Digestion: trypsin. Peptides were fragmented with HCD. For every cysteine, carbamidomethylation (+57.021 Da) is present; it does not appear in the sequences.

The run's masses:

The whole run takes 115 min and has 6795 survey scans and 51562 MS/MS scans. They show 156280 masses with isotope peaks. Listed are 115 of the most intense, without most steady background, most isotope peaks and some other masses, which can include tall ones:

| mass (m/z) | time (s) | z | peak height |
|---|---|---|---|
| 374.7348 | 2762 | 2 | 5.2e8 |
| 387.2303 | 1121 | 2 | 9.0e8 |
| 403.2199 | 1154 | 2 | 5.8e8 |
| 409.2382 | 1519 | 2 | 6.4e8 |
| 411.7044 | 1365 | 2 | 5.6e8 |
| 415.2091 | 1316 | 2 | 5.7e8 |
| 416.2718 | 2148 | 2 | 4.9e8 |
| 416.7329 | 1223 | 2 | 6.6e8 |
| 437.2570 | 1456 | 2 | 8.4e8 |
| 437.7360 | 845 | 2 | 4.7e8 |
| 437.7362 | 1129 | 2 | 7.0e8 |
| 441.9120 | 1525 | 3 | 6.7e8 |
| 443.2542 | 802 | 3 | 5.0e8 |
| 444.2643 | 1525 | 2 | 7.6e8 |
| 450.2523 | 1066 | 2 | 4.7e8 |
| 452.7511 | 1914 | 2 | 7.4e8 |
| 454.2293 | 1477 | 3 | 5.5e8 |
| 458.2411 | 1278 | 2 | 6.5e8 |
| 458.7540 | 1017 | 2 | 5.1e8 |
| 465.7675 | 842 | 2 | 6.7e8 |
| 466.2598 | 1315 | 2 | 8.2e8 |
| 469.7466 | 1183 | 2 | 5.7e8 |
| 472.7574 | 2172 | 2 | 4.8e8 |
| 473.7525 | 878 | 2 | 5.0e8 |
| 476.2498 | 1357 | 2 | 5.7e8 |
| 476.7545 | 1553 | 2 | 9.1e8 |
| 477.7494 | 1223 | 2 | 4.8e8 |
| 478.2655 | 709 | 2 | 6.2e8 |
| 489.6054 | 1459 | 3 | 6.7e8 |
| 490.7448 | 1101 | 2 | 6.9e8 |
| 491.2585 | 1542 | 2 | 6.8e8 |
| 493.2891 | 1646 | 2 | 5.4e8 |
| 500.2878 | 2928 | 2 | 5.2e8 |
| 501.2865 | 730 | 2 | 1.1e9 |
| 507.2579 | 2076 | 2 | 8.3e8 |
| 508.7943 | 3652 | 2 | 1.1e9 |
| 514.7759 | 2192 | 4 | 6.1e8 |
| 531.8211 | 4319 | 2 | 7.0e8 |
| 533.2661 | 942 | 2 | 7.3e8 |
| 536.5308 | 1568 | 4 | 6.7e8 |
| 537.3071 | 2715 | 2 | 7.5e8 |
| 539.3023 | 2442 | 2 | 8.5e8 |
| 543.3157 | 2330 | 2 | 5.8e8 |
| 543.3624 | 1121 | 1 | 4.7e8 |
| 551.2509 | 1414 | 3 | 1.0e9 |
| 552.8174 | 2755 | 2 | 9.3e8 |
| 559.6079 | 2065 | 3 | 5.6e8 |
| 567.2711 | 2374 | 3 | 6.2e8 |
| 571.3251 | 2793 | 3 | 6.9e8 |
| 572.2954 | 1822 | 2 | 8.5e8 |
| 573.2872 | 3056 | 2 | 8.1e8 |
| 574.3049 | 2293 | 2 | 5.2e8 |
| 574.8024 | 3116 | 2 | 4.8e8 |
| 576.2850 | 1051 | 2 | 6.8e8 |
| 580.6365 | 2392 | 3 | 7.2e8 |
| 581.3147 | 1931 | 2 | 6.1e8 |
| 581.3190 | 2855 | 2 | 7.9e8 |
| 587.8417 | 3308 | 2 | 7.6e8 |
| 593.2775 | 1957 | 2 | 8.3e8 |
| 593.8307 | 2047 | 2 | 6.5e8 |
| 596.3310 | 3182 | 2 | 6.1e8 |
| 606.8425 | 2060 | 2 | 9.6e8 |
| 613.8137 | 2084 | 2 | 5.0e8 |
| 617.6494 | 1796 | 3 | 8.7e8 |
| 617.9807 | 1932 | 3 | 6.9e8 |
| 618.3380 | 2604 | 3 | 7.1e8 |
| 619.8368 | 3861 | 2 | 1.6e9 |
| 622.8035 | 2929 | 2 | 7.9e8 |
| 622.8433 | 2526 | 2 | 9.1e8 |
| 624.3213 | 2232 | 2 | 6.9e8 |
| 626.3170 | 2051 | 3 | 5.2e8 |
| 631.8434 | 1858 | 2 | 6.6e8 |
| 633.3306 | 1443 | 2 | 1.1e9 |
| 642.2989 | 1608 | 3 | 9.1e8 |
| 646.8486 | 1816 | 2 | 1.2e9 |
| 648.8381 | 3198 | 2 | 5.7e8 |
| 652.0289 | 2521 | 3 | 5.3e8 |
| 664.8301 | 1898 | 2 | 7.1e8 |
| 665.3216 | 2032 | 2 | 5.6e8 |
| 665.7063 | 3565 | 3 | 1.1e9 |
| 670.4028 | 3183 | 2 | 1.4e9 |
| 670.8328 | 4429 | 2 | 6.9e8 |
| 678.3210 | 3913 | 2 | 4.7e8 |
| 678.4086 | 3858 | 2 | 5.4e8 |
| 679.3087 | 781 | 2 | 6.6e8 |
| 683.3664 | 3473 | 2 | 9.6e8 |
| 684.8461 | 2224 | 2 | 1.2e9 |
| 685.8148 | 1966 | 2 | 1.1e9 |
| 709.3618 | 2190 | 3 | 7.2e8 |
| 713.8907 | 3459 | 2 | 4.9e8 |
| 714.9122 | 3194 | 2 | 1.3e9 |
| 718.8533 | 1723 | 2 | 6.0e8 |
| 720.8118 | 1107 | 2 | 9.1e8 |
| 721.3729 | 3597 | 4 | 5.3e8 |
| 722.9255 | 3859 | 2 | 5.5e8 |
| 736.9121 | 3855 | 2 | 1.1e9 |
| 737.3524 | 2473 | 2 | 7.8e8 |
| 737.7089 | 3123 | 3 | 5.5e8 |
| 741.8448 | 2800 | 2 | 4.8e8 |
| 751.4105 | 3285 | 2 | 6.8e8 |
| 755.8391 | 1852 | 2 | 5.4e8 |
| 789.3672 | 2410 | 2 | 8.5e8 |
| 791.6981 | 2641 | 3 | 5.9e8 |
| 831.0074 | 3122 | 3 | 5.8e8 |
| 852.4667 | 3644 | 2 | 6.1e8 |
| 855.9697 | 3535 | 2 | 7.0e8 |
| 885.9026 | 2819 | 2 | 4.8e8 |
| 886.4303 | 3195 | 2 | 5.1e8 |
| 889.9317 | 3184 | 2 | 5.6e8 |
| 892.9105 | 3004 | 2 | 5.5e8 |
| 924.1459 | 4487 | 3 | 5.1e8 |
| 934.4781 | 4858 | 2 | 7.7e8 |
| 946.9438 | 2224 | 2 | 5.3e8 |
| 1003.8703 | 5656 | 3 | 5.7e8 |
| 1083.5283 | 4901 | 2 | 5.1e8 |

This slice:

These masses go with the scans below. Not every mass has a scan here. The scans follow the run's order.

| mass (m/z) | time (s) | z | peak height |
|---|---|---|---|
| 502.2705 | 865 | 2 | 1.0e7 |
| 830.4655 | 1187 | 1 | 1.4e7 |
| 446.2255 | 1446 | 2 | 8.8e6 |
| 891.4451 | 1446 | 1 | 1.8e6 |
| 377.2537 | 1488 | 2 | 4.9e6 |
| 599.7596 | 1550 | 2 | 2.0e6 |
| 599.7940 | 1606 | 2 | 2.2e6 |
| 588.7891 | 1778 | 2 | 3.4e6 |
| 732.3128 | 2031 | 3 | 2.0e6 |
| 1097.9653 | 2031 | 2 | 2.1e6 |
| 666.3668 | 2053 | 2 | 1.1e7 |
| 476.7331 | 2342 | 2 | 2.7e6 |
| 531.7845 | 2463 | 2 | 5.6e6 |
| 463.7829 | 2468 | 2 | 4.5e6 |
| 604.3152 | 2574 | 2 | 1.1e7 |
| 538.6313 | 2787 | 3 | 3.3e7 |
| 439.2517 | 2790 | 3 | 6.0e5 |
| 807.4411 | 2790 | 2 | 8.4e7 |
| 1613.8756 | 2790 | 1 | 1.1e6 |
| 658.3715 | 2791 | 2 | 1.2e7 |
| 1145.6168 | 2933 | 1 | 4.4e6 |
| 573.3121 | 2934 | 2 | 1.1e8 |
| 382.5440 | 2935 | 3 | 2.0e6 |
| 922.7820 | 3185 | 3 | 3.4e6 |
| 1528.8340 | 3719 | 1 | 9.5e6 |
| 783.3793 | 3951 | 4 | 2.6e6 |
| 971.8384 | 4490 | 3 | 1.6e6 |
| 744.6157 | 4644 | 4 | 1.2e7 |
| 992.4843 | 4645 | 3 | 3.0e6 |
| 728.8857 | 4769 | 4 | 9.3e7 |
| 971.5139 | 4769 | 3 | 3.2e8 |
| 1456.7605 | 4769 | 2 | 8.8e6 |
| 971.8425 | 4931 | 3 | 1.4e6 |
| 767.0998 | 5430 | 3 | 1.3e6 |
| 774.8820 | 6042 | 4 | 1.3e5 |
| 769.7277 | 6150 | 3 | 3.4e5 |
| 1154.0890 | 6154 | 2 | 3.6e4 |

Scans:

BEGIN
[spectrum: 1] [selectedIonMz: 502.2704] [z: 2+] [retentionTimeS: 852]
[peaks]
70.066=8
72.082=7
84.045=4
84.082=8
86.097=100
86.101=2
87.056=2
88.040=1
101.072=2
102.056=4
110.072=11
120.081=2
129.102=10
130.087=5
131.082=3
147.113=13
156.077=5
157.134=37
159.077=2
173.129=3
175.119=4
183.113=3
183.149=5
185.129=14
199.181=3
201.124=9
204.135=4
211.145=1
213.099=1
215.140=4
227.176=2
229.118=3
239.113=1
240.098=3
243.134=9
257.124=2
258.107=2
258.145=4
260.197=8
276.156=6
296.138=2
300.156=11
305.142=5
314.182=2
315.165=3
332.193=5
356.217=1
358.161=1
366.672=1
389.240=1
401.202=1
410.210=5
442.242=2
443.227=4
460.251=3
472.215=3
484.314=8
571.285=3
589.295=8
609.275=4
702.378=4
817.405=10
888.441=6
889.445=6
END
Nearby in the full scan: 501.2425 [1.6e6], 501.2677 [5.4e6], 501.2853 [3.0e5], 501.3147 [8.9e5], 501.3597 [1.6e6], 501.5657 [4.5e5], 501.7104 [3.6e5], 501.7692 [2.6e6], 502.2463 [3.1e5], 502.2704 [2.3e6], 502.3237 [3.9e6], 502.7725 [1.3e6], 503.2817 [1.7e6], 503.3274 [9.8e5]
Ions assigned: 156.077 -> y1 | 213.099 -> y2 | 472.215 -> y5 | 609.275 -> y6 | 305.142 -> y6++ | 410.210 -> y8++ | 185.129 -> b2 | 296.138 -> y6-H2O++ | 401.202 -> y8-H2O++ | 157.134 -> a2 | 131.082 -> int SA-CO | 159.077 -> int SA | 183.149 -> int LP-CO | 211.145 -> int LP | 239.113 -> int HT | 70.066 -> imm(P) | 86.097 -> imm(L/I) | 110.072 -> imm(H)
Proposed peptide: ALPIHTSAGH
Estimated confidence: toss-up, 45%
Competing matches: IEDAWQLK at M+1 (long shot, 5%)

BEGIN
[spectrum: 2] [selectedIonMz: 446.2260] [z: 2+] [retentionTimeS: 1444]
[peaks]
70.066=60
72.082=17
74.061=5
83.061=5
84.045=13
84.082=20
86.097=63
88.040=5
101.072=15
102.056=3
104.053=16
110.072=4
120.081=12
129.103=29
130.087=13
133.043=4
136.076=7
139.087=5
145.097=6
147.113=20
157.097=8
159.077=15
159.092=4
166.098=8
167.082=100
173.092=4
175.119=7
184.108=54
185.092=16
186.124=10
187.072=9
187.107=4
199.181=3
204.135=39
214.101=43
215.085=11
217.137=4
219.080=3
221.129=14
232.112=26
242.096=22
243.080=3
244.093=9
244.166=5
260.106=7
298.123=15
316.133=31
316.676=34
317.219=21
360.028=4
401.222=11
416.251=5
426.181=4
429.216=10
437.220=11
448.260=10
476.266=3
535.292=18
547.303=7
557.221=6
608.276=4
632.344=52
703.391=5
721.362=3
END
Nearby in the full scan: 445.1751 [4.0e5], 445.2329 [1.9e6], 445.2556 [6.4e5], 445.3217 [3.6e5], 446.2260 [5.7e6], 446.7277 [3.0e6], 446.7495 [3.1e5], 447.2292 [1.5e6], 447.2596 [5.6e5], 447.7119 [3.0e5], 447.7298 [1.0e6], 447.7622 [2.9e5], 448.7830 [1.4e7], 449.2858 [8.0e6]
Ions assigned: 147.113 -> y1 | 204.135 -> y2 | 317.219 -> y3 | 448.260 -> y4 | 535.292 -> y5 | 632.344 -> y6 | 316.676 -> y6++ | 260.106 -> b2 | 129.103 -> y1-H2O | 130.087 -> y1-NH3 | 186.124 -> y2-H2O | 187.107 -> y2-NH3 | 242.096 -> b2-H2O | 243.080 -> b2-NH3 | 426.181 -> b4-H2O | 557.221 -> b5-H2O | 101.072 -> a1 | 232.112 -> a2 | 437.220 -> prec-H2O++ | 157.097 -> int PS-CO | 167.082 -> int PS-H2O | 185.092 -> int PS | 219.080 -> int SM | 298.123 -> int MPS-H2O | 316.133 -> int MPS | 429.216 -> int PSMI | 70.066 -> imm(P) | 84.045 -> imm(Q-NH3) | 84.082 -> imm(K-NH3) | 86.097 -> imm(L/I) | 104.053 -> imm(M)
Proposed peptide: QMPSMIGK
Estimated confidence: near certain, 99%

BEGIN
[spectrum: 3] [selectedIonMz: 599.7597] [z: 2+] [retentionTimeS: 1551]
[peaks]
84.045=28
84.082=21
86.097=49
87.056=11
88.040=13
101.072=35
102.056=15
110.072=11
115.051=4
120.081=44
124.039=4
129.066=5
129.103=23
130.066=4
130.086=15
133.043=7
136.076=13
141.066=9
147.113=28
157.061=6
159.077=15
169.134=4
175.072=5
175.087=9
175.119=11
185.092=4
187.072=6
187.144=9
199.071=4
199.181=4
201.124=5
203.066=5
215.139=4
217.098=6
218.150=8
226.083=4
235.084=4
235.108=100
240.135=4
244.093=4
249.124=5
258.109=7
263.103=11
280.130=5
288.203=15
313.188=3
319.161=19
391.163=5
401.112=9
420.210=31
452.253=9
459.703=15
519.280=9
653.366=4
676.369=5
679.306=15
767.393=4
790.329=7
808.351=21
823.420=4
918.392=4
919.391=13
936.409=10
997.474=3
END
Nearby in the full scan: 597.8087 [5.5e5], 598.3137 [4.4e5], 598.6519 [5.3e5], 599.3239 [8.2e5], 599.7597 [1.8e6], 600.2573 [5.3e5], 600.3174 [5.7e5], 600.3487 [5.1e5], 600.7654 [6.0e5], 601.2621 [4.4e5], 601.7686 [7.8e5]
Ions assigned: 147.113 -> y1 | 319.161 -> y3 | 420.210 -> y4 | 519.280 -> y5 | 679.306 -> y6 | 808.351 -> y7 | 936.409 -> y8 | 263.103 -> b2 | 391.163 -> b3 | 129.103 -> y1-H2O | 130.086 -> y1-NH3 | 918.392 -> y8-H2O | 919.391 -> y8-NH3 | 459.703 -> y8-H2O++ | 88.040 -> a1 | 235.108 -> a2 | 141.066 -> int TG-H2O | 159.077 -> int TG | 201.124 -> int VT | 258.109 -> int QE | 84.045 -> imm(E-H2O) | 84.082 -> imm(K-NH3) | 101.072 -> imm(Q) | 102.056 -> imm(E) | 120.081 -> imm(F) | 133.043 -> imm(C(cam))
Proposed peptide: DFQECVTGDK
Estimated confidence: near certain, 99%

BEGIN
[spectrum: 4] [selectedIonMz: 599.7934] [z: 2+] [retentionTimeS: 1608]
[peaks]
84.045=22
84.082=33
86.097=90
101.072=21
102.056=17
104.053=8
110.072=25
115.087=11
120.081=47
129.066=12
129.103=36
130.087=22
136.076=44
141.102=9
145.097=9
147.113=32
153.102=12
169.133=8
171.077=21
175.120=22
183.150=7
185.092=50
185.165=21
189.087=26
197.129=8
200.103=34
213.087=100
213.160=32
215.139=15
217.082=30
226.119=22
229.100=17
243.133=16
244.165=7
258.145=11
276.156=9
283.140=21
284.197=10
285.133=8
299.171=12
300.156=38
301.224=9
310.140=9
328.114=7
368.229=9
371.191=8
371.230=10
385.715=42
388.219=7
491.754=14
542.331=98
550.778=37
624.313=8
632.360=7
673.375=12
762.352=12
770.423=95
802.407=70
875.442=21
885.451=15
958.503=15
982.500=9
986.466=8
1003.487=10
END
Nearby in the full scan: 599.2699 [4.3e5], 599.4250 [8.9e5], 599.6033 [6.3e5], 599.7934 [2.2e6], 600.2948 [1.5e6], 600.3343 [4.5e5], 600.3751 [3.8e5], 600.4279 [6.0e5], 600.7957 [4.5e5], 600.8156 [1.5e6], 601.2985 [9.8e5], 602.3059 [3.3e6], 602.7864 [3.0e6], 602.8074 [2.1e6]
Ions assigned: 147.113 -> y1 | 542.331 -> y5 | 673.375 -> y6 | 770.423 -> y7 | 385.715 -> y7++ | 885.451 -> y8 | 982.500 -> y9 | 491.754 -> y9++ | 217.082 -> b2 | 129.103 -> y1-H2O | 130.087 -> y1-NH3 | 189.087 -> a2 | 283.140 -> int PAN | 299.171 -> int ANI | 310.140 -> int PDP | 328.114 -> int DPD | 624.313 -> int PMPANI | 84.082 -> imm(K-NH3) | 86.097 -> imm(L/I) | 104.053 -> imm(M)
Proposed peptide: TDPDPMPANIK
Estimated confidence: near certain, 99%

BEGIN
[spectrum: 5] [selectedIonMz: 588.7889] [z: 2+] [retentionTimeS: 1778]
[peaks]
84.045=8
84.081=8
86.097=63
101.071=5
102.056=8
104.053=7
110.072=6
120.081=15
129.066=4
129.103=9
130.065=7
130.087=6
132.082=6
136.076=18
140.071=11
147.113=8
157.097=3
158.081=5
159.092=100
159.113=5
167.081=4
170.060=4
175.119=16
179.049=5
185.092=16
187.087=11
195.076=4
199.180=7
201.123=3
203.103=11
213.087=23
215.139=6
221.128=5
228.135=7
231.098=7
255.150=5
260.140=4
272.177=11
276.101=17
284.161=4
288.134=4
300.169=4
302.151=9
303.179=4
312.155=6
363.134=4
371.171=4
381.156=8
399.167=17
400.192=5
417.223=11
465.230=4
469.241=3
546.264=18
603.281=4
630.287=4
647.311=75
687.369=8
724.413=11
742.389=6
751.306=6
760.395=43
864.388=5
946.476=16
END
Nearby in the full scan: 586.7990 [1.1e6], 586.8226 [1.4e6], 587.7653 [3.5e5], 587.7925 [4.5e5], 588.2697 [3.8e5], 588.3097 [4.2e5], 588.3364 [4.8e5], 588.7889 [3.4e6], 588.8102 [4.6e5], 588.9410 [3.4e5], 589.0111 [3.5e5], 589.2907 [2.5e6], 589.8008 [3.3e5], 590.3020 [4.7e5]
Ions assigned: 175.119 -> y1 | 303.179 -> y2 | 417.223 -> y3 | 546.264 -> y4 | 647.311 -> y5 | 760.395 -> y6 | 946.476 -> y7 | 231.098 -> b2 | 400.192 -> y3-NH3 | 630.287 -> y5-NH3 | 742.389 -> y6-H2O | 465.230 -> y7-NH3++ | 213.087 -> b2-H2O | 399.167 -> b3-H2O | 102.056 -> a1 | 203.103 -> a2 | 215.139 -> int LT | 260.140 -> int TW-CO | 272.177 -> int WL-CO | 288.134 -> int TW | 300.169 -> int WL | 84.045 -> imm(E-H2O) | 86.097 -> imm(L/I) | 101.071 -> imm(Q) | 159.092 -> imm(W)
Proposed peptide: ETWLTENQR
Estimated confidence: near certain, 99%

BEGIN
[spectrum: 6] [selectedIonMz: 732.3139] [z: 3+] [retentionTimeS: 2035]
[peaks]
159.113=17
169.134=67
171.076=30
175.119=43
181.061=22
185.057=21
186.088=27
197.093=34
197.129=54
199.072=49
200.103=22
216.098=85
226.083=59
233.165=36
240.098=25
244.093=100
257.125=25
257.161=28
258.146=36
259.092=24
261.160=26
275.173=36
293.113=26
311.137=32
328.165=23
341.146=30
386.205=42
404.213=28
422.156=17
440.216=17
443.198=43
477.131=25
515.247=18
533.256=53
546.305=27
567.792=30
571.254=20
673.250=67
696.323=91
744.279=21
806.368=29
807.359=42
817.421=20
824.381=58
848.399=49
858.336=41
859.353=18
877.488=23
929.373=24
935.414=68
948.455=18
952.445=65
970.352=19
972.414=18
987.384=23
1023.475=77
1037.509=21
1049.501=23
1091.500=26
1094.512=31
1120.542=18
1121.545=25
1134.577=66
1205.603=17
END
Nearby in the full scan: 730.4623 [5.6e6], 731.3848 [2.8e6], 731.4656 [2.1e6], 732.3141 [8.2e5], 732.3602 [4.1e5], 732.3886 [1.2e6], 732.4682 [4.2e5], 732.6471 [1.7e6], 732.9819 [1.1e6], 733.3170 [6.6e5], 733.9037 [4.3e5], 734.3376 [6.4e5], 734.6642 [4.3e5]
Ions assigned: 275.173 -> y2 | 404.213 -> y3 | 533.256 -> y4 | 696.323 -> y5 | 824.381 -> y6 | 952.445 -> y7 | 1023.475 -> y8 | 1094.512 -> y9 | 244.093 -> b2 | 341.146 -> b3 | 440.216 -> b4 | 571.254 -> b5 | 987.384 -> b9 | 257.161 -> y2-H2O | 258.146 -> y2-NH3 | 386.205 -> y3-H2O | 515.247 -> y4-H2O | 806.368 -> y6-H2O | 807.359 -> y6-NH3 | 935.414 -> y7-NH3 | 226.083 -> b2-H2O | 970.352 -> b9-NH3 | 216.098 -> a2 | 169.134 -> int PV-CO | 186.088 -> int AN | 197.129 -> int PV | 200.103 -> int AQ | 257.125 -> int QQ | 259.092 -> int EE | 293.113 -> int YE | 422.156 -> int YEE | 443.198 -> int PVMD | 477.131 -> int MDDD | 673.250 -> int PVMDDD
Proposed peptide: NEPVMDDDANAAQQYEEQK
Estimated confidence: near certain, 99%

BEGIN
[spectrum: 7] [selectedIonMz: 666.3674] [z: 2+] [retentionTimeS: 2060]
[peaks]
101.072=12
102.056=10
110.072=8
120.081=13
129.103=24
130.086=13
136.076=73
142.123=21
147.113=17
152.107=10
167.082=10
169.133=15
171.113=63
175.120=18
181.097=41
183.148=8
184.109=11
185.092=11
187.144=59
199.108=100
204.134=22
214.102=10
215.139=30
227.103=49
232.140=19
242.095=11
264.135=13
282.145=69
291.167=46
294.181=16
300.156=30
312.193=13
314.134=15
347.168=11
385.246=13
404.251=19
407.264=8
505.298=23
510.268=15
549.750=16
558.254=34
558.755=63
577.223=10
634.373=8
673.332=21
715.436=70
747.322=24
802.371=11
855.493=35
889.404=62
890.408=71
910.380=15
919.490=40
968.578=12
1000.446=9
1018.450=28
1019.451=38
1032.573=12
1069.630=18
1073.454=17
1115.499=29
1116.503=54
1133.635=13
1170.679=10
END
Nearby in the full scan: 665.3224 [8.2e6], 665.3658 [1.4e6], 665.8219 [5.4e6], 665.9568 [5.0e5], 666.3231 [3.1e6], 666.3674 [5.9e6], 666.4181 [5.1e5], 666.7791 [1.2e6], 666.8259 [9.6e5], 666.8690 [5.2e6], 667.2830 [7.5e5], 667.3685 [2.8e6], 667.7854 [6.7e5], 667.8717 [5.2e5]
Ions assigned: 147.113 -> y1 | 204.134 -> y2 | 291.167 -> y3 | 404.251 -> y4 | 505.298 -> y5 | 715.436 -> y7 | 919.490 -> y9 | 1032.573 -> y10 | 1133.635 -> y11 | 199.108 -> b2 | 300.156 -> b3 | 129.103 -> y1-H2O | 130.086 -> y1-NH3 | 855.493 -> y9-CH4SO | 968.578 -> y10-CH4SO | 1069.630 -> y11-CH4SO | 1170.679 -> y12-CH4SO | 181.097 -> b2-H2O | 282.145 -> b3-H2O | 171.113 -> a2 | 294.181 -> int PLT-H2O | 312.193 -> int PLT
Proposed peptide: PTTIGM[Oxidation]PLTISGK
Estimated confidence: near certain, 99%

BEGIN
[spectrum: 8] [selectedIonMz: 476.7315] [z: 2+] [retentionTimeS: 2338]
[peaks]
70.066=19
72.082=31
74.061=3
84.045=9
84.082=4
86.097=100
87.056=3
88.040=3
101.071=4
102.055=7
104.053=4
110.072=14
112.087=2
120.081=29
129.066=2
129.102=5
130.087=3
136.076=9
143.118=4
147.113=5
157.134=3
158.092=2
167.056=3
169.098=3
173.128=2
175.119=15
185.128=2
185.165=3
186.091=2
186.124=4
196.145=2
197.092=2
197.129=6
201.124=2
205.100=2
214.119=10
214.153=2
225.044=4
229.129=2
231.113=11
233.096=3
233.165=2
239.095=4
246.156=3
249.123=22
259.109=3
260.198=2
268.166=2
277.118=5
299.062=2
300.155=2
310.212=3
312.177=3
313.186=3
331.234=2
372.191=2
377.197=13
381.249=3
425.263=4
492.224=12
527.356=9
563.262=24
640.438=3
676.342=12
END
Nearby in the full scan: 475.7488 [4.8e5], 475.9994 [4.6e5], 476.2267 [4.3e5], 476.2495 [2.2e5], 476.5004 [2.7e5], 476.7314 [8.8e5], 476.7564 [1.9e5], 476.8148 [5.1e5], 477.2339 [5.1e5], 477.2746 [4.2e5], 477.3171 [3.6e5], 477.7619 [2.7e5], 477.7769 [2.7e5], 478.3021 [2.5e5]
Ions assigned: 175.119 -> y1 | 246.156 -> y2 | 377.197 -> y3 | 492.224 -> y4 | 563.262 -> y5 | 676.342 -> y6 | 277.118 -> b2 | 158.092 -> y1-NH3 | 229.129 -> y2-NH3 | 259.109 -> b2-H2O | 372.191 -> b3-H2O | 102.055 -> a1 | 249.123 -> a2 | 157.134 -> int LA-CO | 185.128 -> int LA | 300.155 -> int LAD | 84.045 -> imm(E-H2O) | 86.097 -> imm(L/I) | 88.040 -> imm(D) | 104.053 -> imm(M) | 112.087 -> imm(R-NH3) | 120.081 -> imm(F)
Proposed peptide: EFLADMAR
Estimated confidence: near certain, 99%

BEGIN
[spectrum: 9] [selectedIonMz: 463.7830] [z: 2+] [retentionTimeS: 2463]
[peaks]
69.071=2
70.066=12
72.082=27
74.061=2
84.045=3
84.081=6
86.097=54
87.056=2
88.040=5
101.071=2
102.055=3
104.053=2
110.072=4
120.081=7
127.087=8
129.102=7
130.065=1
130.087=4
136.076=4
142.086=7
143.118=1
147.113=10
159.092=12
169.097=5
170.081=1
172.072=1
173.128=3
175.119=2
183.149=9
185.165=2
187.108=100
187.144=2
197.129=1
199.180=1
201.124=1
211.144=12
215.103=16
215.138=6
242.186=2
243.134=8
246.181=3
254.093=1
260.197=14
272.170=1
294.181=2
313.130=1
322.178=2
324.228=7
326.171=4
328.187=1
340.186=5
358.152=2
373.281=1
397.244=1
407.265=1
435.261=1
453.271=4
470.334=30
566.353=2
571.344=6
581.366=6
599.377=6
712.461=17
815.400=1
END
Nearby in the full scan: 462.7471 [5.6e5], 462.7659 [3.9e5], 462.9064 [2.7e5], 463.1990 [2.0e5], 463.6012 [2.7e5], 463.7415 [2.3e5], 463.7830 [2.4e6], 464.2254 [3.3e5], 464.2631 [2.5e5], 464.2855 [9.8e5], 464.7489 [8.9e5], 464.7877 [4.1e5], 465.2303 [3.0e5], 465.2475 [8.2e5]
Ions assigned: 147.113 -> y1 | 260.197 -> y2 | 373.281 -> y3 | 470.334 -> y4 | 599.377 -> y5 | 712.461 -> y6 | 215.103 -> b2 | 328.187 -> b3 | 129.102 -> y1-H2O | 130.087 -> y1-NH3 | 242.186 -> y2-H2O | 581.366 -> y5-H2O | 88.040 -> a1 | 187.108 -> a2 | 183.149 -> int PI-CO | 211.144 -> int PI | 215.138 -> int IE-CO | 243.134 -> int IE | 322.178 -> int IEP-H2O | 324.228 -> int PIL | 340.186 -> int IEP | 453.271 -> int IEPI | 70.066 -> imm(P) | 72.082 -> imm(V) | 84.045 -> imm(E-H2O) | 84.081 -> imm(K-NH3) | 86.097 -> imm(L/I) | 102.055 -> imm(E)
Proposed peptide: DVIEPILK
Estimated confidence: near certain, 99%

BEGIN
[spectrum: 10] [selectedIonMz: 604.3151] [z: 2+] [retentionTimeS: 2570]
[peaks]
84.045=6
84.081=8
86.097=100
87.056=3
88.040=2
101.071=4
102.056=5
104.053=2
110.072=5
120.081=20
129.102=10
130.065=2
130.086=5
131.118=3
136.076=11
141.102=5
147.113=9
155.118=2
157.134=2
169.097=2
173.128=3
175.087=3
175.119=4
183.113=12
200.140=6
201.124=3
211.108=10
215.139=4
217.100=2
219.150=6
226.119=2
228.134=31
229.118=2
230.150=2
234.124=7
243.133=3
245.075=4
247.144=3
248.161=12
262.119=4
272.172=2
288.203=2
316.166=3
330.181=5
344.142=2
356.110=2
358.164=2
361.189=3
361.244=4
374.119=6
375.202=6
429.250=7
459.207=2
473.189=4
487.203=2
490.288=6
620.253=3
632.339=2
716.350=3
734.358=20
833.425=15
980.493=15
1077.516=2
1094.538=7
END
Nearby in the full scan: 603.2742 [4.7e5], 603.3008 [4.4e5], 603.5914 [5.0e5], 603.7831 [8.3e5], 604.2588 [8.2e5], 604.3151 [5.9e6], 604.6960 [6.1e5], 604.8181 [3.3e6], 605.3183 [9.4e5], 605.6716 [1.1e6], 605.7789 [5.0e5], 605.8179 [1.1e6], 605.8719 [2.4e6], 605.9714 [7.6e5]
Ions assigned: 147.113 -> y1 | 248.161 -> y2 | 361.244 -> y3 | 490.288 -> y4 | 734.358 -> y6 | 833.425 -> y7 | 980.493 -> y8 | 1094.538 -> y9 | 228.134 -> b2 | 375.202 -> b3 | 129.102 -> y1-H2O | 130.086 -> y1-NH3 | 230.150 -> y2-H2O | 716.350 -> y6-H2O | 1077.516 -> y9-NH3 | 211.108 -> b2-NH3 | 200.140 -> a2 | 201.124 -> int VE-CO | 215.139 -> int IT | 219.150 -> int FV-CO | 229.118 -> int VE | 234.124 -> int NF-CO | 243.133 -> int EI | 245.075 -> int ED | 247.144 -> int FV | 262.119 -> int NF | 356.110 -> int EDE-H2O | 358.164 -> int DEI | 361.189 -> int NFV | 374.119 -> int EDE | 459.207 -> int DEIT | 473.189 -> int VEDE | 487.203 -> int EDEI | 84.045 -> imm(E-H2O) | 84.081 -> imm(K-NH3) | 86.097 -> imm(L/I) | 87.056 -> imm(N) | 88.040 -> imm(D) | 102.056 -> imm(E) | 120.081 -> imm(F)
Proposed peptide: INFVEDEITK
Estimated confidence: near certain, 99%

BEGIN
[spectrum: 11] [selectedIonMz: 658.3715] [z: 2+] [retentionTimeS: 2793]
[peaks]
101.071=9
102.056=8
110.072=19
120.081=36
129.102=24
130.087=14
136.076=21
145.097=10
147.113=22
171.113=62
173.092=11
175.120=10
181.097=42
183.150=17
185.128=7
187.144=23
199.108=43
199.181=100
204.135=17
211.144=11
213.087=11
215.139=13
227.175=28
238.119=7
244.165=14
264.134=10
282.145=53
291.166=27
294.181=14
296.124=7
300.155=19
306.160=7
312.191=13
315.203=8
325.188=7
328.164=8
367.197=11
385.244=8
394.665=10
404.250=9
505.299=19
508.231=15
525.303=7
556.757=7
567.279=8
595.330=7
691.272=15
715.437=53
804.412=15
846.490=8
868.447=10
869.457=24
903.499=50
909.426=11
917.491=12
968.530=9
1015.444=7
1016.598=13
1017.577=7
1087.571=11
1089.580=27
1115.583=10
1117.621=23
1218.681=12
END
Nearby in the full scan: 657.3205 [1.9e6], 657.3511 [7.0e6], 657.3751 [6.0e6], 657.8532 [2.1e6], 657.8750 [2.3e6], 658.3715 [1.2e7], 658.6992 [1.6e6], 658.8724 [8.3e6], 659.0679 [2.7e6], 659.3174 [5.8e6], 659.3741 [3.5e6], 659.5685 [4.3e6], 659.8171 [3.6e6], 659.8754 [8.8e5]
Relative to scan 7, this peptide measures about 15.99 Da lighter. The peaks in common include that scan's b2, b3, y1, y2, y3, y4, y5 and y7. Shifted by that mass: that scan's y9 to 903.499, y11 to 1117.621.
Ions assigned: 147.113 -> y1 | 204.135 -> y2 | 291.166 -> y3 | 404.250 -> y4 | 505.299 -> y5 | 715.437 -> y7 | 903.499 -> y9 | 1117.621 -> y11 | 1218.681 -> y12 | 199.108 -> b2 | 300.155 -> b3 | 129.102 -> y1-H2O | 130.087 -> y1-NH3 | 181.097 -> b2-H2O | 282.145 -> b3-H2O | 171.113 -> a2 | 183.150 -> int PL-CO | 187.144 -> int TI-CO | 211.144 -> int PL | 215.139 -> int TI | 294.181 -> int PLT-H2O | 312.191 -> int PLT
Proposed peptide: PTTIGMPLTISGK
Estimated confidence: near certain, 99%

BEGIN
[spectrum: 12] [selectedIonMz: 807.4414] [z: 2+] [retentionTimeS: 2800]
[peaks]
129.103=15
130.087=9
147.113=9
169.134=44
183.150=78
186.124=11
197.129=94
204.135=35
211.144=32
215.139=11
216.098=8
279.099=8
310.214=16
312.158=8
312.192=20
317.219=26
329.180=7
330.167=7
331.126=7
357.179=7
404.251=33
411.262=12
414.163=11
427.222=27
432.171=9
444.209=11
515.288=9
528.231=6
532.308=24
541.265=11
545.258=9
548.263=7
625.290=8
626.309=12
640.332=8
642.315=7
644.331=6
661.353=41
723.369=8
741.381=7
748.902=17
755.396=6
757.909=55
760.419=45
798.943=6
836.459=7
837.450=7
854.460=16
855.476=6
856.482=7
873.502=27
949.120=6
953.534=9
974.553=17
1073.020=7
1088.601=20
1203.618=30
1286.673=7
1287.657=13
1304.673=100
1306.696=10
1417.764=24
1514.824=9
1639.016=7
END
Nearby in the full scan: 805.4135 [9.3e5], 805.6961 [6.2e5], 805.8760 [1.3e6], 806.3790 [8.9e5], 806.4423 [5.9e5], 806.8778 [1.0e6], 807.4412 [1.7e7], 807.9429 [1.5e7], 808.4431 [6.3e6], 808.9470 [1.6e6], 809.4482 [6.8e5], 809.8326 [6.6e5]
Ions assigned: 147.113 -> y1 | 204.135 -> y2 | 317.219 -> y3 | 404.251 -> y4 | 532.308 -> y5 | 661.353 -> y6 | 760.419 -> y7 | 873.502 -> y8 | 974.553 -> y9 | 1088.601 -> y10 | 1203.618 -> y11 | 1304.673 -> y12 | 1417.764 -> y13 | 1514.824 -> y14 | 757.909 -> y14++ | 197.129 -> b2 | 310.214 -> b3 | 411.262 -> b4 | 640.332 -> b6 | 741.381 -> b7 | 854.460 -> b8 | 953.534 -> b9 | 129.103 -> y1-H2O | 130.087 -> y1-NH3 | 186.124 -> y2-H2O | 515.288 -> y5-NH3 | 644.331 -> y6-NH3 | 856.482 -> y8-NH3 | 1286.673 -> y12-H2O | 1287.657 -> y12-NH3 | 748.902 -> y14-H2O++ | 723.369 -> b7-H2O | 836.459 -> b8-H2O | 169.134 -> a2 | 183.150 -> int PI-CO | 211.144 -> int PI | 215.139 -> int IT | 216.098 -> int NT | 312.158 -> int ITD-H2O | 312.192 -> int PIT | 329.180 -> int NTI | 330.167 -> int ITD | 331.126 -> int TDN | 357.179 -> int VEQ | 427.222 -> int PITD | 432.171 -> int TDNT | 444.209 -> int ITDN | 541.265 -> int PITDN | 642.315 -> int PITDNT
Proposed peptide: VPITDNTIVEQSLGK
Estimated confidence: near certain, 99%

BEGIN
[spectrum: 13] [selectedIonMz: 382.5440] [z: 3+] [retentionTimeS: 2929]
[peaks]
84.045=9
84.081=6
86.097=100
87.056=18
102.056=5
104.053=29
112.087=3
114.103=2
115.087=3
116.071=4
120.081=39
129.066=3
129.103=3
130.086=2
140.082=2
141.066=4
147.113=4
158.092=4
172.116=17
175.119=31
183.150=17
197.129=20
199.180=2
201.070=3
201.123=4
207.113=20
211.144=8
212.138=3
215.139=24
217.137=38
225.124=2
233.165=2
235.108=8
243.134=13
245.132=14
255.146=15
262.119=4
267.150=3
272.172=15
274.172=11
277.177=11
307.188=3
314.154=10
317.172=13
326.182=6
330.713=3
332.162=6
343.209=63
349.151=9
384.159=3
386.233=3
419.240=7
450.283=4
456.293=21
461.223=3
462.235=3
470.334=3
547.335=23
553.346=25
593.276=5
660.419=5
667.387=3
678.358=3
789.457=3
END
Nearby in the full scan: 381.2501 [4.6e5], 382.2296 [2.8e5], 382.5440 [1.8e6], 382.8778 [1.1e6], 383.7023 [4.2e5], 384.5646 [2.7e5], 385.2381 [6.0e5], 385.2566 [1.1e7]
Ions assigned: 175.119 -> y1 | 272.172 -> y2 | 343.209 -> y3 | 456.293 -> y4 | 553.346 -> y5 | 277.177 -> y5++ | 667.387 -> y6 | 245.132 -> b2 | 332.162 -> b3 | 593.276 -> b5 | 158.092 -> y1-NH3 | 255.146 -> y2-NH3 | 326.182 -> y3-NH3 | 314.154 -> b3-H2O | 461.223 -> b4-H2O | 217.137 -> a2 | 183.150 -> int PI-CO | 201.123 -> int IS | 207.113 -> int SF-CO | 211.144 -> int PI | 235.108 -> int SF | 262.119 -> int FN | 349.151 -> int SFN | 462.235 -> int ISFN | 86.097 -> imm(L/I) | 87.056 -> imm(N) | 104.053 -> imm(M) | 112.087 -> imm(R-NH3) | 120.081 -> imm(F)
Proposed peptide: MISFNPIAPR
Estimated confidence: near certain, 99%

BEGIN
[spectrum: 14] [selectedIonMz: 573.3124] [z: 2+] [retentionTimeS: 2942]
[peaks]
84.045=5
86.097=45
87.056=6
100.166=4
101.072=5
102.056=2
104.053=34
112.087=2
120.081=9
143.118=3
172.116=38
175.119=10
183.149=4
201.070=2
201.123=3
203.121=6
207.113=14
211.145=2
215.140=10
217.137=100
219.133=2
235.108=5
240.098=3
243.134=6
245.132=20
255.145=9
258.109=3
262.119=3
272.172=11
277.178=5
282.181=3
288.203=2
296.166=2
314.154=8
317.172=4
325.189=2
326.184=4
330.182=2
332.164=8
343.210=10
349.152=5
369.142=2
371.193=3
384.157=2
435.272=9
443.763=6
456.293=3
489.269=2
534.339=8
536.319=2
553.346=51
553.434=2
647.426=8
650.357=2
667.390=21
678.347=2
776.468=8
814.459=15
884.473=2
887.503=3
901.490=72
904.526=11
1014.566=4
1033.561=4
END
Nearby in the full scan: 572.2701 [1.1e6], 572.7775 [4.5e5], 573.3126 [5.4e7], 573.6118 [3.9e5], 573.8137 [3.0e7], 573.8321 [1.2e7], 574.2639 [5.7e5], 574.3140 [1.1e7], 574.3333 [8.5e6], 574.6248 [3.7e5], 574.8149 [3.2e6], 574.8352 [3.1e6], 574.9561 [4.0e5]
Same neutral mass as scan 13, at another charge and at about the same time. Shared peaks include scan 13's b3, y1, y2, y3, y4, y5, y5++ and y6.
Ions assigned: 175.119 -> y1 | 272.172 -> y2 | 343.210 -> y3 | 456.293 -> y4 | 553.346 -> y5 | 277.178 -> y5++ | 667.390 -> y6 | 814.459 -> y7 | 901.490 -> y8 | 1014.566 -> y9 | 245.132 -> b2 | 332.164 -> b3 | 255.145 -> y2-NH3 | 326.184 -> y3-NH3 | 536.319 -> y5-NH3 | 650.357 -> y6-NH3 | 314.154 -> b3-H2O | 217.137 -> a2 | 183.149 -> int PI-CO | 201.123 -> int IS | 207.113 -> int SF-CO | 211.145 -> int PI | 235.108 -> int SF | 262.119 -> int FN | 282.181 -> int PIA | 325.189 -> int NPI | 349.152 -> int SFN | 86.097 -> imm(L/I) | 87.056 -> imm(N) | 104.053 -> imm(M) | 112.087 -> imm(R-NH3) | 120.081 -> imm(F)
Proposed peptide: MISFNPIAPR
Estimated confidence: near certain, 99%

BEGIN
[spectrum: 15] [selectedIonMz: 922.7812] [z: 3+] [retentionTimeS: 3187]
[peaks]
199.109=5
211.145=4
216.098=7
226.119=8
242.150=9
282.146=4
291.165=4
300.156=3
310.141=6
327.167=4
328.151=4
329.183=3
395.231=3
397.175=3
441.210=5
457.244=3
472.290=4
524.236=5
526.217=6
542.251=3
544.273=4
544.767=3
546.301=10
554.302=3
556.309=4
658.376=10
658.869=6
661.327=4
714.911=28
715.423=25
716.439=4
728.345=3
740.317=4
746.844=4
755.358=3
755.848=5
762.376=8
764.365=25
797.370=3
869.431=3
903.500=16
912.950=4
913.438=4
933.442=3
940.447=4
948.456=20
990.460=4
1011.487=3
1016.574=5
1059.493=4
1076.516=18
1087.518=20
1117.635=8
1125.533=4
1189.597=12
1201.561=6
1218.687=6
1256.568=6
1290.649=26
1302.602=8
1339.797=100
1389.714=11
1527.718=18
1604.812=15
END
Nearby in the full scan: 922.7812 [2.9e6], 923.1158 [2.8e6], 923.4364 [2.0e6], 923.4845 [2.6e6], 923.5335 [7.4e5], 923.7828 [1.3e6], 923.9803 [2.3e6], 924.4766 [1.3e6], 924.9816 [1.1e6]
Ions assigned: 554.302 -> y4 | 933.442 -> y7 | 990.460 -> y8 | 1087.518 -> y9 | 544.273 -> y9++ | 1201.561 -> y10 | 1302.602 -> y11 | 1527.718 -> y13 | 764.365 -> y13++ | 869.431 -> y15++ | 912.950 -> y16++ | 948.456 -> y17++ | 542.251 -> b5 | 755.358 -> y13-H2O++ | 755.848 -> y13-NH3++ | 524.236 -> b5-H2O | 740.317 -> b7-H2O | 282.146 -> int TPT-H2O | 300.156 -> int TPT | 310.141 -> int PTE-H2O | 327.167 -> int PQT | 328.151 -> int PTE | 395.231 -> int SPIP | 441.210 -> int PQTN
Proposed peptide: [Acetyl]-ATPTESELASPIPQTNPGSYEELHR
Estimated confidence: very likely, 90%
Probable co-eluting peptide: LQSQVTLQWTDGNTVR/2 at m/z 923.48, with 242.150 -> b2 | 329.183 -> b3 | 457.244 -> b4 | 546.301 -> y5 | 556.309 -> b5 | 661.327 -> y6 | 762.376 -> y7 | 1076.516 -> y9 | 1189.597 -> y10 | 1290.649 -> y11 | 1389.714 -> y12 | 1604.812 -> y14

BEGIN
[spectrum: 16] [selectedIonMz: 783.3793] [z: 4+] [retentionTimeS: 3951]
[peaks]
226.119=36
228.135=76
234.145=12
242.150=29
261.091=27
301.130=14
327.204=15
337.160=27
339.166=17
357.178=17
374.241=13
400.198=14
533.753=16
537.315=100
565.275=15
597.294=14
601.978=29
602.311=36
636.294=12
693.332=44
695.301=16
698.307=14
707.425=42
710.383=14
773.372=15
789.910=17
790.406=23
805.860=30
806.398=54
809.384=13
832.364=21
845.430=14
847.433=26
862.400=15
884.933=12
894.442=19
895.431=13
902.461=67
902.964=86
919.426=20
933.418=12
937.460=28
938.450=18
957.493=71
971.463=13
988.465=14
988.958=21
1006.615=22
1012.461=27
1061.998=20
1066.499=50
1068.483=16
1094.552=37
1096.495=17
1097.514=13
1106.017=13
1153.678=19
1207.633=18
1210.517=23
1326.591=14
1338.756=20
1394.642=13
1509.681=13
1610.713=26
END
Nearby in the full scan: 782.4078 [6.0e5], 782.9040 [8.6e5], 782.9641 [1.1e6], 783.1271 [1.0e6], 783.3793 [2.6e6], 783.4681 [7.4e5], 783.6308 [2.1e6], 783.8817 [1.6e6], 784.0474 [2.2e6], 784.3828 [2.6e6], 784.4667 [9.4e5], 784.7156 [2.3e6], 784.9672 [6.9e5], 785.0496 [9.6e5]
Ions assigned: 374.241 -> y3 | 957.493 -> y8 | 1094.552 -> y9 | 1207.633 -> y10 | 789.910 -> y13++ | 902.461 -> y15++ | 601.978 -> y15+++ | 337.160 -> b3 | 565.275 -> b5 | 693.332 -> b6 | 937.460 -> b8 | 1066.499 -> b9 | 533.753 -> b9++ | 1326.591 -> b11 | 919.426 -> b23+++ | 845.430 -> y14-NH3++ | 357.178 -> int IDQ | 597.294 -> int PQLEE | 698.307 -> int PDELEN | 602.311 -> y15+++ isotope | 790.406 -> y13++ isotope | 902.964 -> y15++ isotope
Proposed peptide: AQHIDQLMEMEPQLEELHPDELENIK at M+1
Estimated confidence: very likely, 85%

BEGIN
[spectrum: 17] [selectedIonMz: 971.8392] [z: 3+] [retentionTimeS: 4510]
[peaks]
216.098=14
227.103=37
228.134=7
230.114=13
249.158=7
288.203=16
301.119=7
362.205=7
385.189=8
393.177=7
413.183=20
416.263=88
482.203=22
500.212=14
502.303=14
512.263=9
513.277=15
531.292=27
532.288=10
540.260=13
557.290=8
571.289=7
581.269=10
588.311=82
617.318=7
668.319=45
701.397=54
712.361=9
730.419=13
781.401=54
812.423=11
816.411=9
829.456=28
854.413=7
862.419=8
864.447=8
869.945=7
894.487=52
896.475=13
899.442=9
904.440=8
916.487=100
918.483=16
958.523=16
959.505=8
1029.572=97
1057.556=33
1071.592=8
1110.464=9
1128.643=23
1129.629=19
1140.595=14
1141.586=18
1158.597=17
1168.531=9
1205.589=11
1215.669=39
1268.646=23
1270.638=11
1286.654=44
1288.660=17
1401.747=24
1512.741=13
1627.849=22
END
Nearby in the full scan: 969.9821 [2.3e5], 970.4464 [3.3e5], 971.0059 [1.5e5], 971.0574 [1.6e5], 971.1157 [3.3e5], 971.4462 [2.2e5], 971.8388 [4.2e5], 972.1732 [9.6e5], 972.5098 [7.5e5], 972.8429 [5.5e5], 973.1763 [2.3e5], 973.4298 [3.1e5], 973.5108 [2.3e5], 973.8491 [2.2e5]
Ions assigned: 288.203 -> y2 | 416.263 -> y3 | 531.292 -> y4 | 588.311 -> y5 | 701.397 -> y6 | 829.456 -> y7 | 916.487 -> y8 | 1029.572 -> y9 | 1128.643 -> y10 | 1215.669 -> y11 | 1401.747 -> y12 | 1627.849 -> y14 | 540.260 -> b5 | 668.319 -> b6 | 781.401 -> b7 | 894.487 -> b8 | 1057.556 -> b9 | 1158.597 -> b10 | 1286.654 -> b11 | 1512.741 -> b13 | 513.277 -> y4-H2O | 571.289 -> y5-NH3 | 812.423 -> y7-NH3 | 869.945 -> y15-NH3++ | 385.189 -> b4-H2O | 1140.595 -> b10-H2O | 1141.586 -> b10-NH3 | 1268.646 -> b11-H2O | 512.263 -> a5 | 216.098 -> int SQ | 227.103 -> int PE | 230.114 -> int TQ | 393.177 -> int YTQ | 413.183 -> int PEW | 500.212 -> int PEWS
Proposed peptide: MSALHQIIYTQPEWSVLSQIGN[Deamidated]QLR
Estimated confidence: very likely, 95%
Competing matches: MSALHQIIYTQPEWSVLSQIGNQ[Deamidated]LR (long shot, 5%)

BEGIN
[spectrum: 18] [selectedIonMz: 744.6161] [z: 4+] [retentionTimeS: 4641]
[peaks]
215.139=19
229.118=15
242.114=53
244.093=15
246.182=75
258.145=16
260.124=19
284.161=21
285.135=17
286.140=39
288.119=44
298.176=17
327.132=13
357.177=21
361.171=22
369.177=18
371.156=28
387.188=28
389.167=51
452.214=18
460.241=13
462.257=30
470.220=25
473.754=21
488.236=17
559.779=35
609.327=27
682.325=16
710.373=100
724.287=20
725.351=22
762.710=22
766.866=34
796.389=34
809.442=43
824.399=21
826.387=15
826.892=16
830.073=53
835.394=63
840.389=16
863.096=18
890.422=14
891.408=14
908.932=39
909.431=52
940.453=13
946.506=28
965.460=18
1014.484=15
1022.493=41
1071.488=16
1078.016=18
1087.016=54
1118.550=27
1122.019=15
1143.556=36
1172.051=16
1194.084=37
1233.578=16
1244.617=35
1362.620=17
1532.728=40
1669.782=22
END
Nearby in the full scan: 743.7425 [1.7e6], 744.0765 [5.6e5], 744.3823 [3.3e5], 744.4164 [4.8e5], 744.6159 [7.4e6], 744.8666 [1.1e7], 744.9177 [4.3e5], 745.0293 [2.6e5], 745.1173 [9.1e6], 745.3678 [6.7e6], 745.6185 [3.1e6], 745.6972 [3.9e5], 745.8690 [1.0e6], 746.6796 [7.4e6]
Ions assigned: 246.182 -> y2 | 462.257 -> y4 | 609.327 -> y5 | 710.373 -> y6 | 809.442 -> y7 | 946.506 -> y8 | 473.754 -> y8++ | 1118.550 -> y10 | 559.779 -> y10++ | 1233.578 -> y11 | 1362.620 -> y12 | 1532.728 -> y14 | 766.866 -> y14++ | 1669.782 -> y15 | 835.394 -> y15++ | 908.932 -> y16++ | 1022.493 -> y18++ | 1087.016 -> y19++ | 1143.556 -> y20++ | 762.710 -> y20+++ | 1194.084 -> y21++ | 796.389 -> y21+++ | 1244.617 -> y22++ | 830.073 -> y22+++ | 863.096 -> y23+++ | 260.124 -> b3 | 389.167 -> b4 | 488.236 -> b5 | 826.387 -> y15-H2O++ | 1078.016 -> y19-H2O++ | 242.114 -> b3-H2O | 371.156 -> b4-H2O | 361.171 -> a4 | 460.241 -> a5 | 215.139 -> int TL | 229.118 -> int EV | 244.093 -> int EN | 285.135 -> int FH | 286.140 -> int GEV | 288.119 -> int TGE | 357.177 -> int LEN | 387.188 -> int TGEV | 826.892 -> y15-H2O++ isotope | 909.431 -> y16++ isotope
Proposed peptide: TTGEVTTLENLFHGLEDGDHVTFSEVK
Estimated confidence: near certain, 99%

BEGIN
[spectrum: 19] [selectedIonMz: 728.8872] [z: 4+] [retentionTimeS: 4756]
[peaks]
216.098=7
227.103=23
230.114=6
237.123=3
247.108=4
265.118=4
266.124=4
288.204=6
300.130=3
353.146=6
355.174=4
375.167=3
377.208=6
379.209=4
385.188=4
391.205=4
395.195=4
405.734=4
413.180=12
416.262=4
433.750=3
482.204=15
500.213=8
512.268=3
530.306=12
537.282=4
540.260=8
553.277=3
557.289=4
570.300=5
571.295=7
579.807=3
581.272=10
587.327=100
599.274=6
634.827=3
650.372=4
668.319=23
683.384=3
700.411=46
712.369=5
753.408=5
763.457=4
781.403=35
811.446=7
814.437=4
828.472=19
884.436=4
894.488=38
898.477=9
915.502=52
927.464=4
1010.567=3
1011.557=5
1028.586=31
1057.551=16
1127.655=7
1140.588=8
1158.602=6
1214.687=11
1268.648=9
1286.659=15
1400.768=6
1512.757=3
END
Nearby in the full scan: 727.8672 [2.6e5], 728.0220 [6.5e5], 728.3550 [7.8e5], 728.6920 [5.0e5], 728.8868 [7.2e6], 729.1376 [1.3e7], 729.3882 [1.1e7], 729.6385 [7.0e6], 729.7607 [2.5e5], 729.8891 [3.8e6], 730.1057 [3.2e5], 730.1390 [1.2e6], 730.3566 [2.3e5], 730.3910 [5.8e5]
Relative to scan 17, the neutral mass is about 0.98 Da lighter. The peaks in common include that scan's b7, b8, b9, b10, b11, b13, y2 and y3. Shifted by that mass: that scan's y4 to 530.306, y5 to 587.327, y6 to 700.411, y7 to 828.472, y8 to 915.502.
Ions assigned: 288.204 -> y2 | 416.262 -> y3 | 530.306 -> y4 | 587.327 -> y5 | 700.411 -> y6 | 828.472 -> y7 | 915.502 -> y8 | 1028.586 -> y9 | 1127.655 -> y10 | 1214.687 -> y11 | 1400.768 -> y12 | 540.260 -> b5 | 668.319 -> b6 | 781.403 -> b7 | 391.205 -> b7++ | 894.488 -> b8 | 1057.551 -> b9 | 1158.602 -> b10 | 579.807 -> b10++ | 1286.659 -> b11 | 1512.757 -> b13 | 570.300 -> y5-NH3 | 683.384 -> y6-NH3 | 811.446 -> y7-NH3 | 898.477 -> y8-NH3 | 1010.567 -> y9-H2O | 1011.557 -> y9-NH3 | 385.188 -> b4-H2O | 1140.588 -> b10-H2O | 571.295 -> b10-NH3++ | 1268.648 -> b11-H2O | 634.827 -> b11-H2O++ | 884.436 -> b15-H2O++ | 512.268 -> a5 | 753.408 -> a7 | 216.098 -> int SQ | 227.103 -> int PE | 230.114 -> int TQ | 237.123 -> int YT-CO | 247.108 -> int YT-H2O | 265.118 -> int YT | 266.124 -> int HQ | 300.130 -> int GNQ | 379.209 -> int LHQ | 413.180 -> int PEW | 500.213 -> int PEWS | 712.369 -> int PEWSVL
Proposed peptide: MSALHQIIYTQPEWSVLSQIGNQLR
Estimated confidence: near certain, 99%

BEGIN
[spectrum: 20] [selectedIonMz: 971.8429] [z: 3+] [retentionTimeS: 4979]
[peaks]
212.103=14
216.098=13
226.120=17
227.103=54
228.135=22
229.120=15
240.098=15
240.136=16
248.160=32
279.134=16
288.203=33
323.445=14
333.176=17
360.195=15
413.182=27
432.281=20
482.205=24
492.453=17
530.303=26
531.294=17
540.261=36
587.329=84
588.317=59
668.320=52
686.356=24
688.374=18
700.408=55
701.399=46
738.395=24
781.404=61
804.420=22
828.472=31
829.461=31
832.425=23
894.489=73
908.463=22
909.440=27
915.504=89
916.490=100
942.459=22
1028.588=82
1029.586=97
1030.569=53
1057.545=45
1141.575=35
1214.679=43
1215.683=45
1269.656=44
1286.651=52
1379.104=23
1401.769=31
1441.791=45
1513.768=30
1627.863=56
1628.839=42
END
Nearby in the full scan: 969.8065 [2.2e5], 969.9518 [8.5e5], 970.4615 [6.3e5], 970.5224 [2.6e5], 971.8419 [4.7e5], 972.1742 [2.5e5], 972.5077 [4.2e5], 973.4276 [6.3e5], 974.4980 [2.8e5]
Ions assigned: 288.203 -> y2 | 530.303 -> y4 | 587.329 -> y5 | 700.408 -> y6 | 828.472 -> y7 | 915.504 -> y8 | 1028.588 -> y9 | 1214.679 -> y11 | 540.261 -> b5 | 668.320 -> b6 | 781.404 -> b7 | 894.489 -> b8 | 1057.545 -> b9 | 1286.651 -> b11 | 1141.575 -> b10-NH3 | 413.182 -> int PEW | 1029.586 -> y9 isotope | 1215.683 -> y11 isotope
Proposed peptide: MSALHQIIYTQPEWSVLSQIGNQLR at M+1
Estimated confidence: likely, 70%
Competing matches: MSALHQIIYTQPEWSVLSQIGN[Deamidated]QLR (long shot, 5%)

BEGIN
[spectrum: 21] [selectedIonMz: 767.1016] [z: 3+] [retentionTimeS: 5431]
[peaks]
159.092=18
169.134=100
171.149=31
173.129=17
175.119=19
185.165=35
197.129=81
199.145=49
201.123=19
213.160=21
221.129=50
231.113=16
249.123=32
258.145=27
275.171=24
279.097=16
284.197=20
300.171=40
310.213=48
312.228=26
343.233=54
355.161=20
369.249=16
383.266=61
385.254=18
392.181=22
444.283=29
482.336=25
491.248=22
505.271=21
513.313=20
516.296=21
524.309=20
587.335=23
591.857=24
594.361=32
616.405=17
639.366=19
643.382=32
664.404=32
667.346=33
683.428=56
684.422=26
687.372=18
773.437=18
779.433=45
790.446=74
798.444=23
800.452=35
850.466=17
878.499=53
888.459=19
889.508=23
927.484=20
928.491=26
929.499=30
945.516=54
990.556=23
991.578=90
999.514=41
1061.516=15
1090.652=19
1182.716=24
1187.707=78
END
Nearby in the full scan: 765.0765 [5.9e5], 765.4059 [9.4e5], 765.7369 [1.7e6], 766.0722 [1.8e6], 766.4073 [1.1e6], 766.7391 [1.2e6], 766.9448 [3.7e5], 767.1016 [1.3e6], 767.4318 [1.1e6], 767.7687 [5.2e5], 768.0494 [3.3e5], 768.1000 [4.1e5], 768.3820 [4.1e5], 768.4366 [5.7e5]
Ions assigned: 275.171 -> y2 | 664.404 -> y5 | 779.433 -> y6 | 878.499 -> y7 | 991.578 -> y8 | 1090.652 -> y9 | 1187.707 -> y10 | 594.361 -> y10++ | 199.145 -> b2 | 312.228 -> b3 | 383.266 -> b4 | 482.336 -> b5 | 258.145 -> y2-NH3 | 171.149 -> a2 | 284.197 -> int VIA | 310.213 -> int IPV | 392.181 -> int DYL | 491.248 -> int LVDY | 524.309 -> int PVLVD | 687.372 -> int PVLVDY
Proposed peptide: VVIAVTDEDGIPVLVDYLIQK
Estimated confidence: near certain, 99%

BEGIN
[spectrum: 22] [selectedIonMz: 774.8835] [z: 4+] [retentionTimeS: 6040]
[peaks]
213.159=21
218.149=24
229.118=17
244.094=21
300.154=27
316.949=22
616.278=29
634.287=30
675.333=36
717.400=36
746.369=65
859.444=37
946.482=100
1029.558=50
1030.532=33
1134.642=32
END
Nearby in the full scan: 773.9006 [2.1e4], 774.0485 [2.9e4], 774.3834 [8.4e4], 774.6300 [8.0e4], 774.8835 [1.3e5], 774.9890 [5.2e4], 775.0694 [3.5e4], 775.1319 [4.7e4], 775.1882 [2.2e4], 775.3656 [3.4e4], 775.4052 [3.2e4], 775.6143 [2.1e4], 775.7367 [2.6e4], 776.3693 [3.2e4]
Ions assigned: 218.149 -> y2 | 675.333 -> y7 | 746.369 -> y8 | 859.444 -> y9 | 1029.558 -> y11 | 634.287 -> b7 | 616.278 -> b7-H2O | 229.118 -> int LD | 244.094 -> int DQ | 300.154 -> int LAD
Proposed peptide: ASFDAAAASASSEMLDDQALIGLLADVAGDAK at M+2
Estimated confidence: toss-up, 60%

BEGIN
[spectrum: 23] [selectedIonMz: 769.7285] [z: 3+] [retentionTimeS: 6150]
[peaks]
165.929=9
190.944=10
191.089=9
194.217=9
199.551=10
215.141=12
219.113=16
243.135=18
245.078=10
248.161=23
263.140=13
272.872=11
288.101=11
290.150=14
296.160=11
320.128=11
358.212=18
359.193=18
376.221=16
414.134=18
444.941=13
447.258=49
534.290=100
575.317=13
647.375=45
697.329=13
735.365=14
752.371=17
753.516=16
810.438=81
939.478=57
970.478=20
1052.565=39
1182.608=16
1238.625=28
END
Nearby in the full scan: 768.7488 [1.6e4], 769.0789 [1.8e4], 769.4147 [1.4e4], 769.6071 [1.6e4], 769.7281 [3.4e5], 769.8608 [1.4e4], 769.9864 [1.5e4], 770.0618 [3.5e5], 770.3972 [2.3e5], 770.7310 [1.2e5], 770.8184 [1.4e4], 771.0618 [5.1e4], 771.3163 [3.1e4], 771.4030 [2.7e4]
Ions assigned: 248.161 -> y2 | 376.221 -> y3 | 447.258 -> y4 | 534.290 -> y5 | 647.375 -> y6 | 810.438 -> y7 | 939.478 -> y8 | 1052.565 -> y9 | 1238.625 -> y11 | 752.371 -> b7 | 970.478 -> b9 | 358.212 -> y3-H2O | 359.193 -> y3-NH3 | 288.101 -> b3-H2O | 215.141 -> int EL-CO | 219.113 -> int AF | 243.135 -> int EL | 290.150 -> int AFA
Proposed peptide: MSSYLVAFAVGELEYISAQTK
Estimated confidence: near certain, 99%

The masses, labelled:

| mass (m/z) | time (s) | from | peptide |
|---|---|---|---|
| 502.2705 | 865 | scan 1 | ALPIHTSAGH (only a guess) |
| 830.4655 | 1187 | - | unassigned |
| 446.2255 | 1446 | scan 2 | QMPSMIGK |
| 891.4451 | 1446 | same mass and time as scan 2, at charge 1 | QMPSMIGK |
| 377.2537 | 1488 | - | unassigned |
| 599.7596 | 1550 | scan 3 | DFQECVTGDK |
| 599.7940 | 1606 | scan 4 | TDPDPMPANIK |
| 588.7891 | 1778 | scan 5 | ETWLTENQR |
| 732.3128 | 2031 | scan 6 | NEPVMDDDANAAQQYEEQK |
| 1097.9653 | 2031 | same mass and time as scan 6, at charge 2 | NEPVMDDDANAAQQYEEQK |
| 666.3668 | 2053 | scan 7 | PTTIGM[Oxidation]PLTISGK |
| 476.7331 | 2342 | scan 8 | EFLADMAR |
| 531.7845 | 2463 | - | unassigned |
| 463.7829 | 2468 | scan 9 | DVIEPILK |
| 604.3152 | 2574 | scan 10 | INFVEDEITK |
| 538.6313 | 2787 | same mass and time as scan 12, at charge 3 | VPITDNTIVEQSLGK |
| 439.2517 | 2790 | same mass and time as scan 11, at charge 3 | PTTIGMPLTISGK |
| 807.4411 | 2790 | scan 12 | VPITDNTIVEQSLGK |
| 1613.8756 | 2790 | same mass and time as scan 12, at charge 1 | VPITDNTIVEQSLGK |
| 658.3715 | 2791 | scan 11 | PTTIGMPLTISGK |
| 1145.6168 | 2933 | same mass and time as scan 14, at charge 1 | MISFNPIAPR |
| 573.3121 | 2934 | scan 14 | MISFNPIAPR |
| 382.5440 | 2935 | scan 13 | MISFNPIAPR |
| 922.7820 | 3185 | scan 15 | [Acetyl]-ATPTESELASPIPQTNPGSYEELHR |
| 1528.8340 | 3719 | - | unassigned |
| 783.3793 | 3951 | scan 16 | AQHIDQLMEMEPQLEELHPDELENIK at M+1 |
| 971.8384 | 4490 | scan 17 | MSALHQIIYTQPEWSVLSQIGN[Deamidated]QLR (site uncertain) |
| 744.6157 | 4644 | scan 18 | TTGEVTTLENLFHGLEDGDHVTFSEVK |
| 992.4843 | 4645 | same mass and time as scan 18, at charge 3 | TTGEVTTLENLFHGLEDGDHVTFSEVK |
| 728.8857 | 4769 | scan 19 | MSALHQIIYTQPEWSVLSQIGNQLR |
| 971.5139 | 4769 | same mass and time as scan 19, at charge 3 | MSALHQIIYTQPEWSVLSQIGNQLR |
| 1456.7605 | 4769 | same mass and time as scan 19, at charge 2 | MSALHQIIYTQPEWSVLSQIGNQLR |
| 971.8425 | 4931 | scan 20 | MSALHQIIYTQPEWSVLSQIGNQLR at M+1 (uncertain) |
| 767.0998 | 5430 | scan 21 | VVIAVTDEDGIPVLVDYLIQK |
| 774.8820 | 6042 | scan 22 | ASFDAAAASASSEMLDDQALIGLLADVAGDAK at M+2 (uncertain) |
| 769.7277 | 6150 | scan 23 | MSSYLVAFAVGELEYISAQTK |
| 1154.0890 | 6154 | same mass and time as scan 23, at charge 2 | MSSYLVAFAVGELEYISAQTK |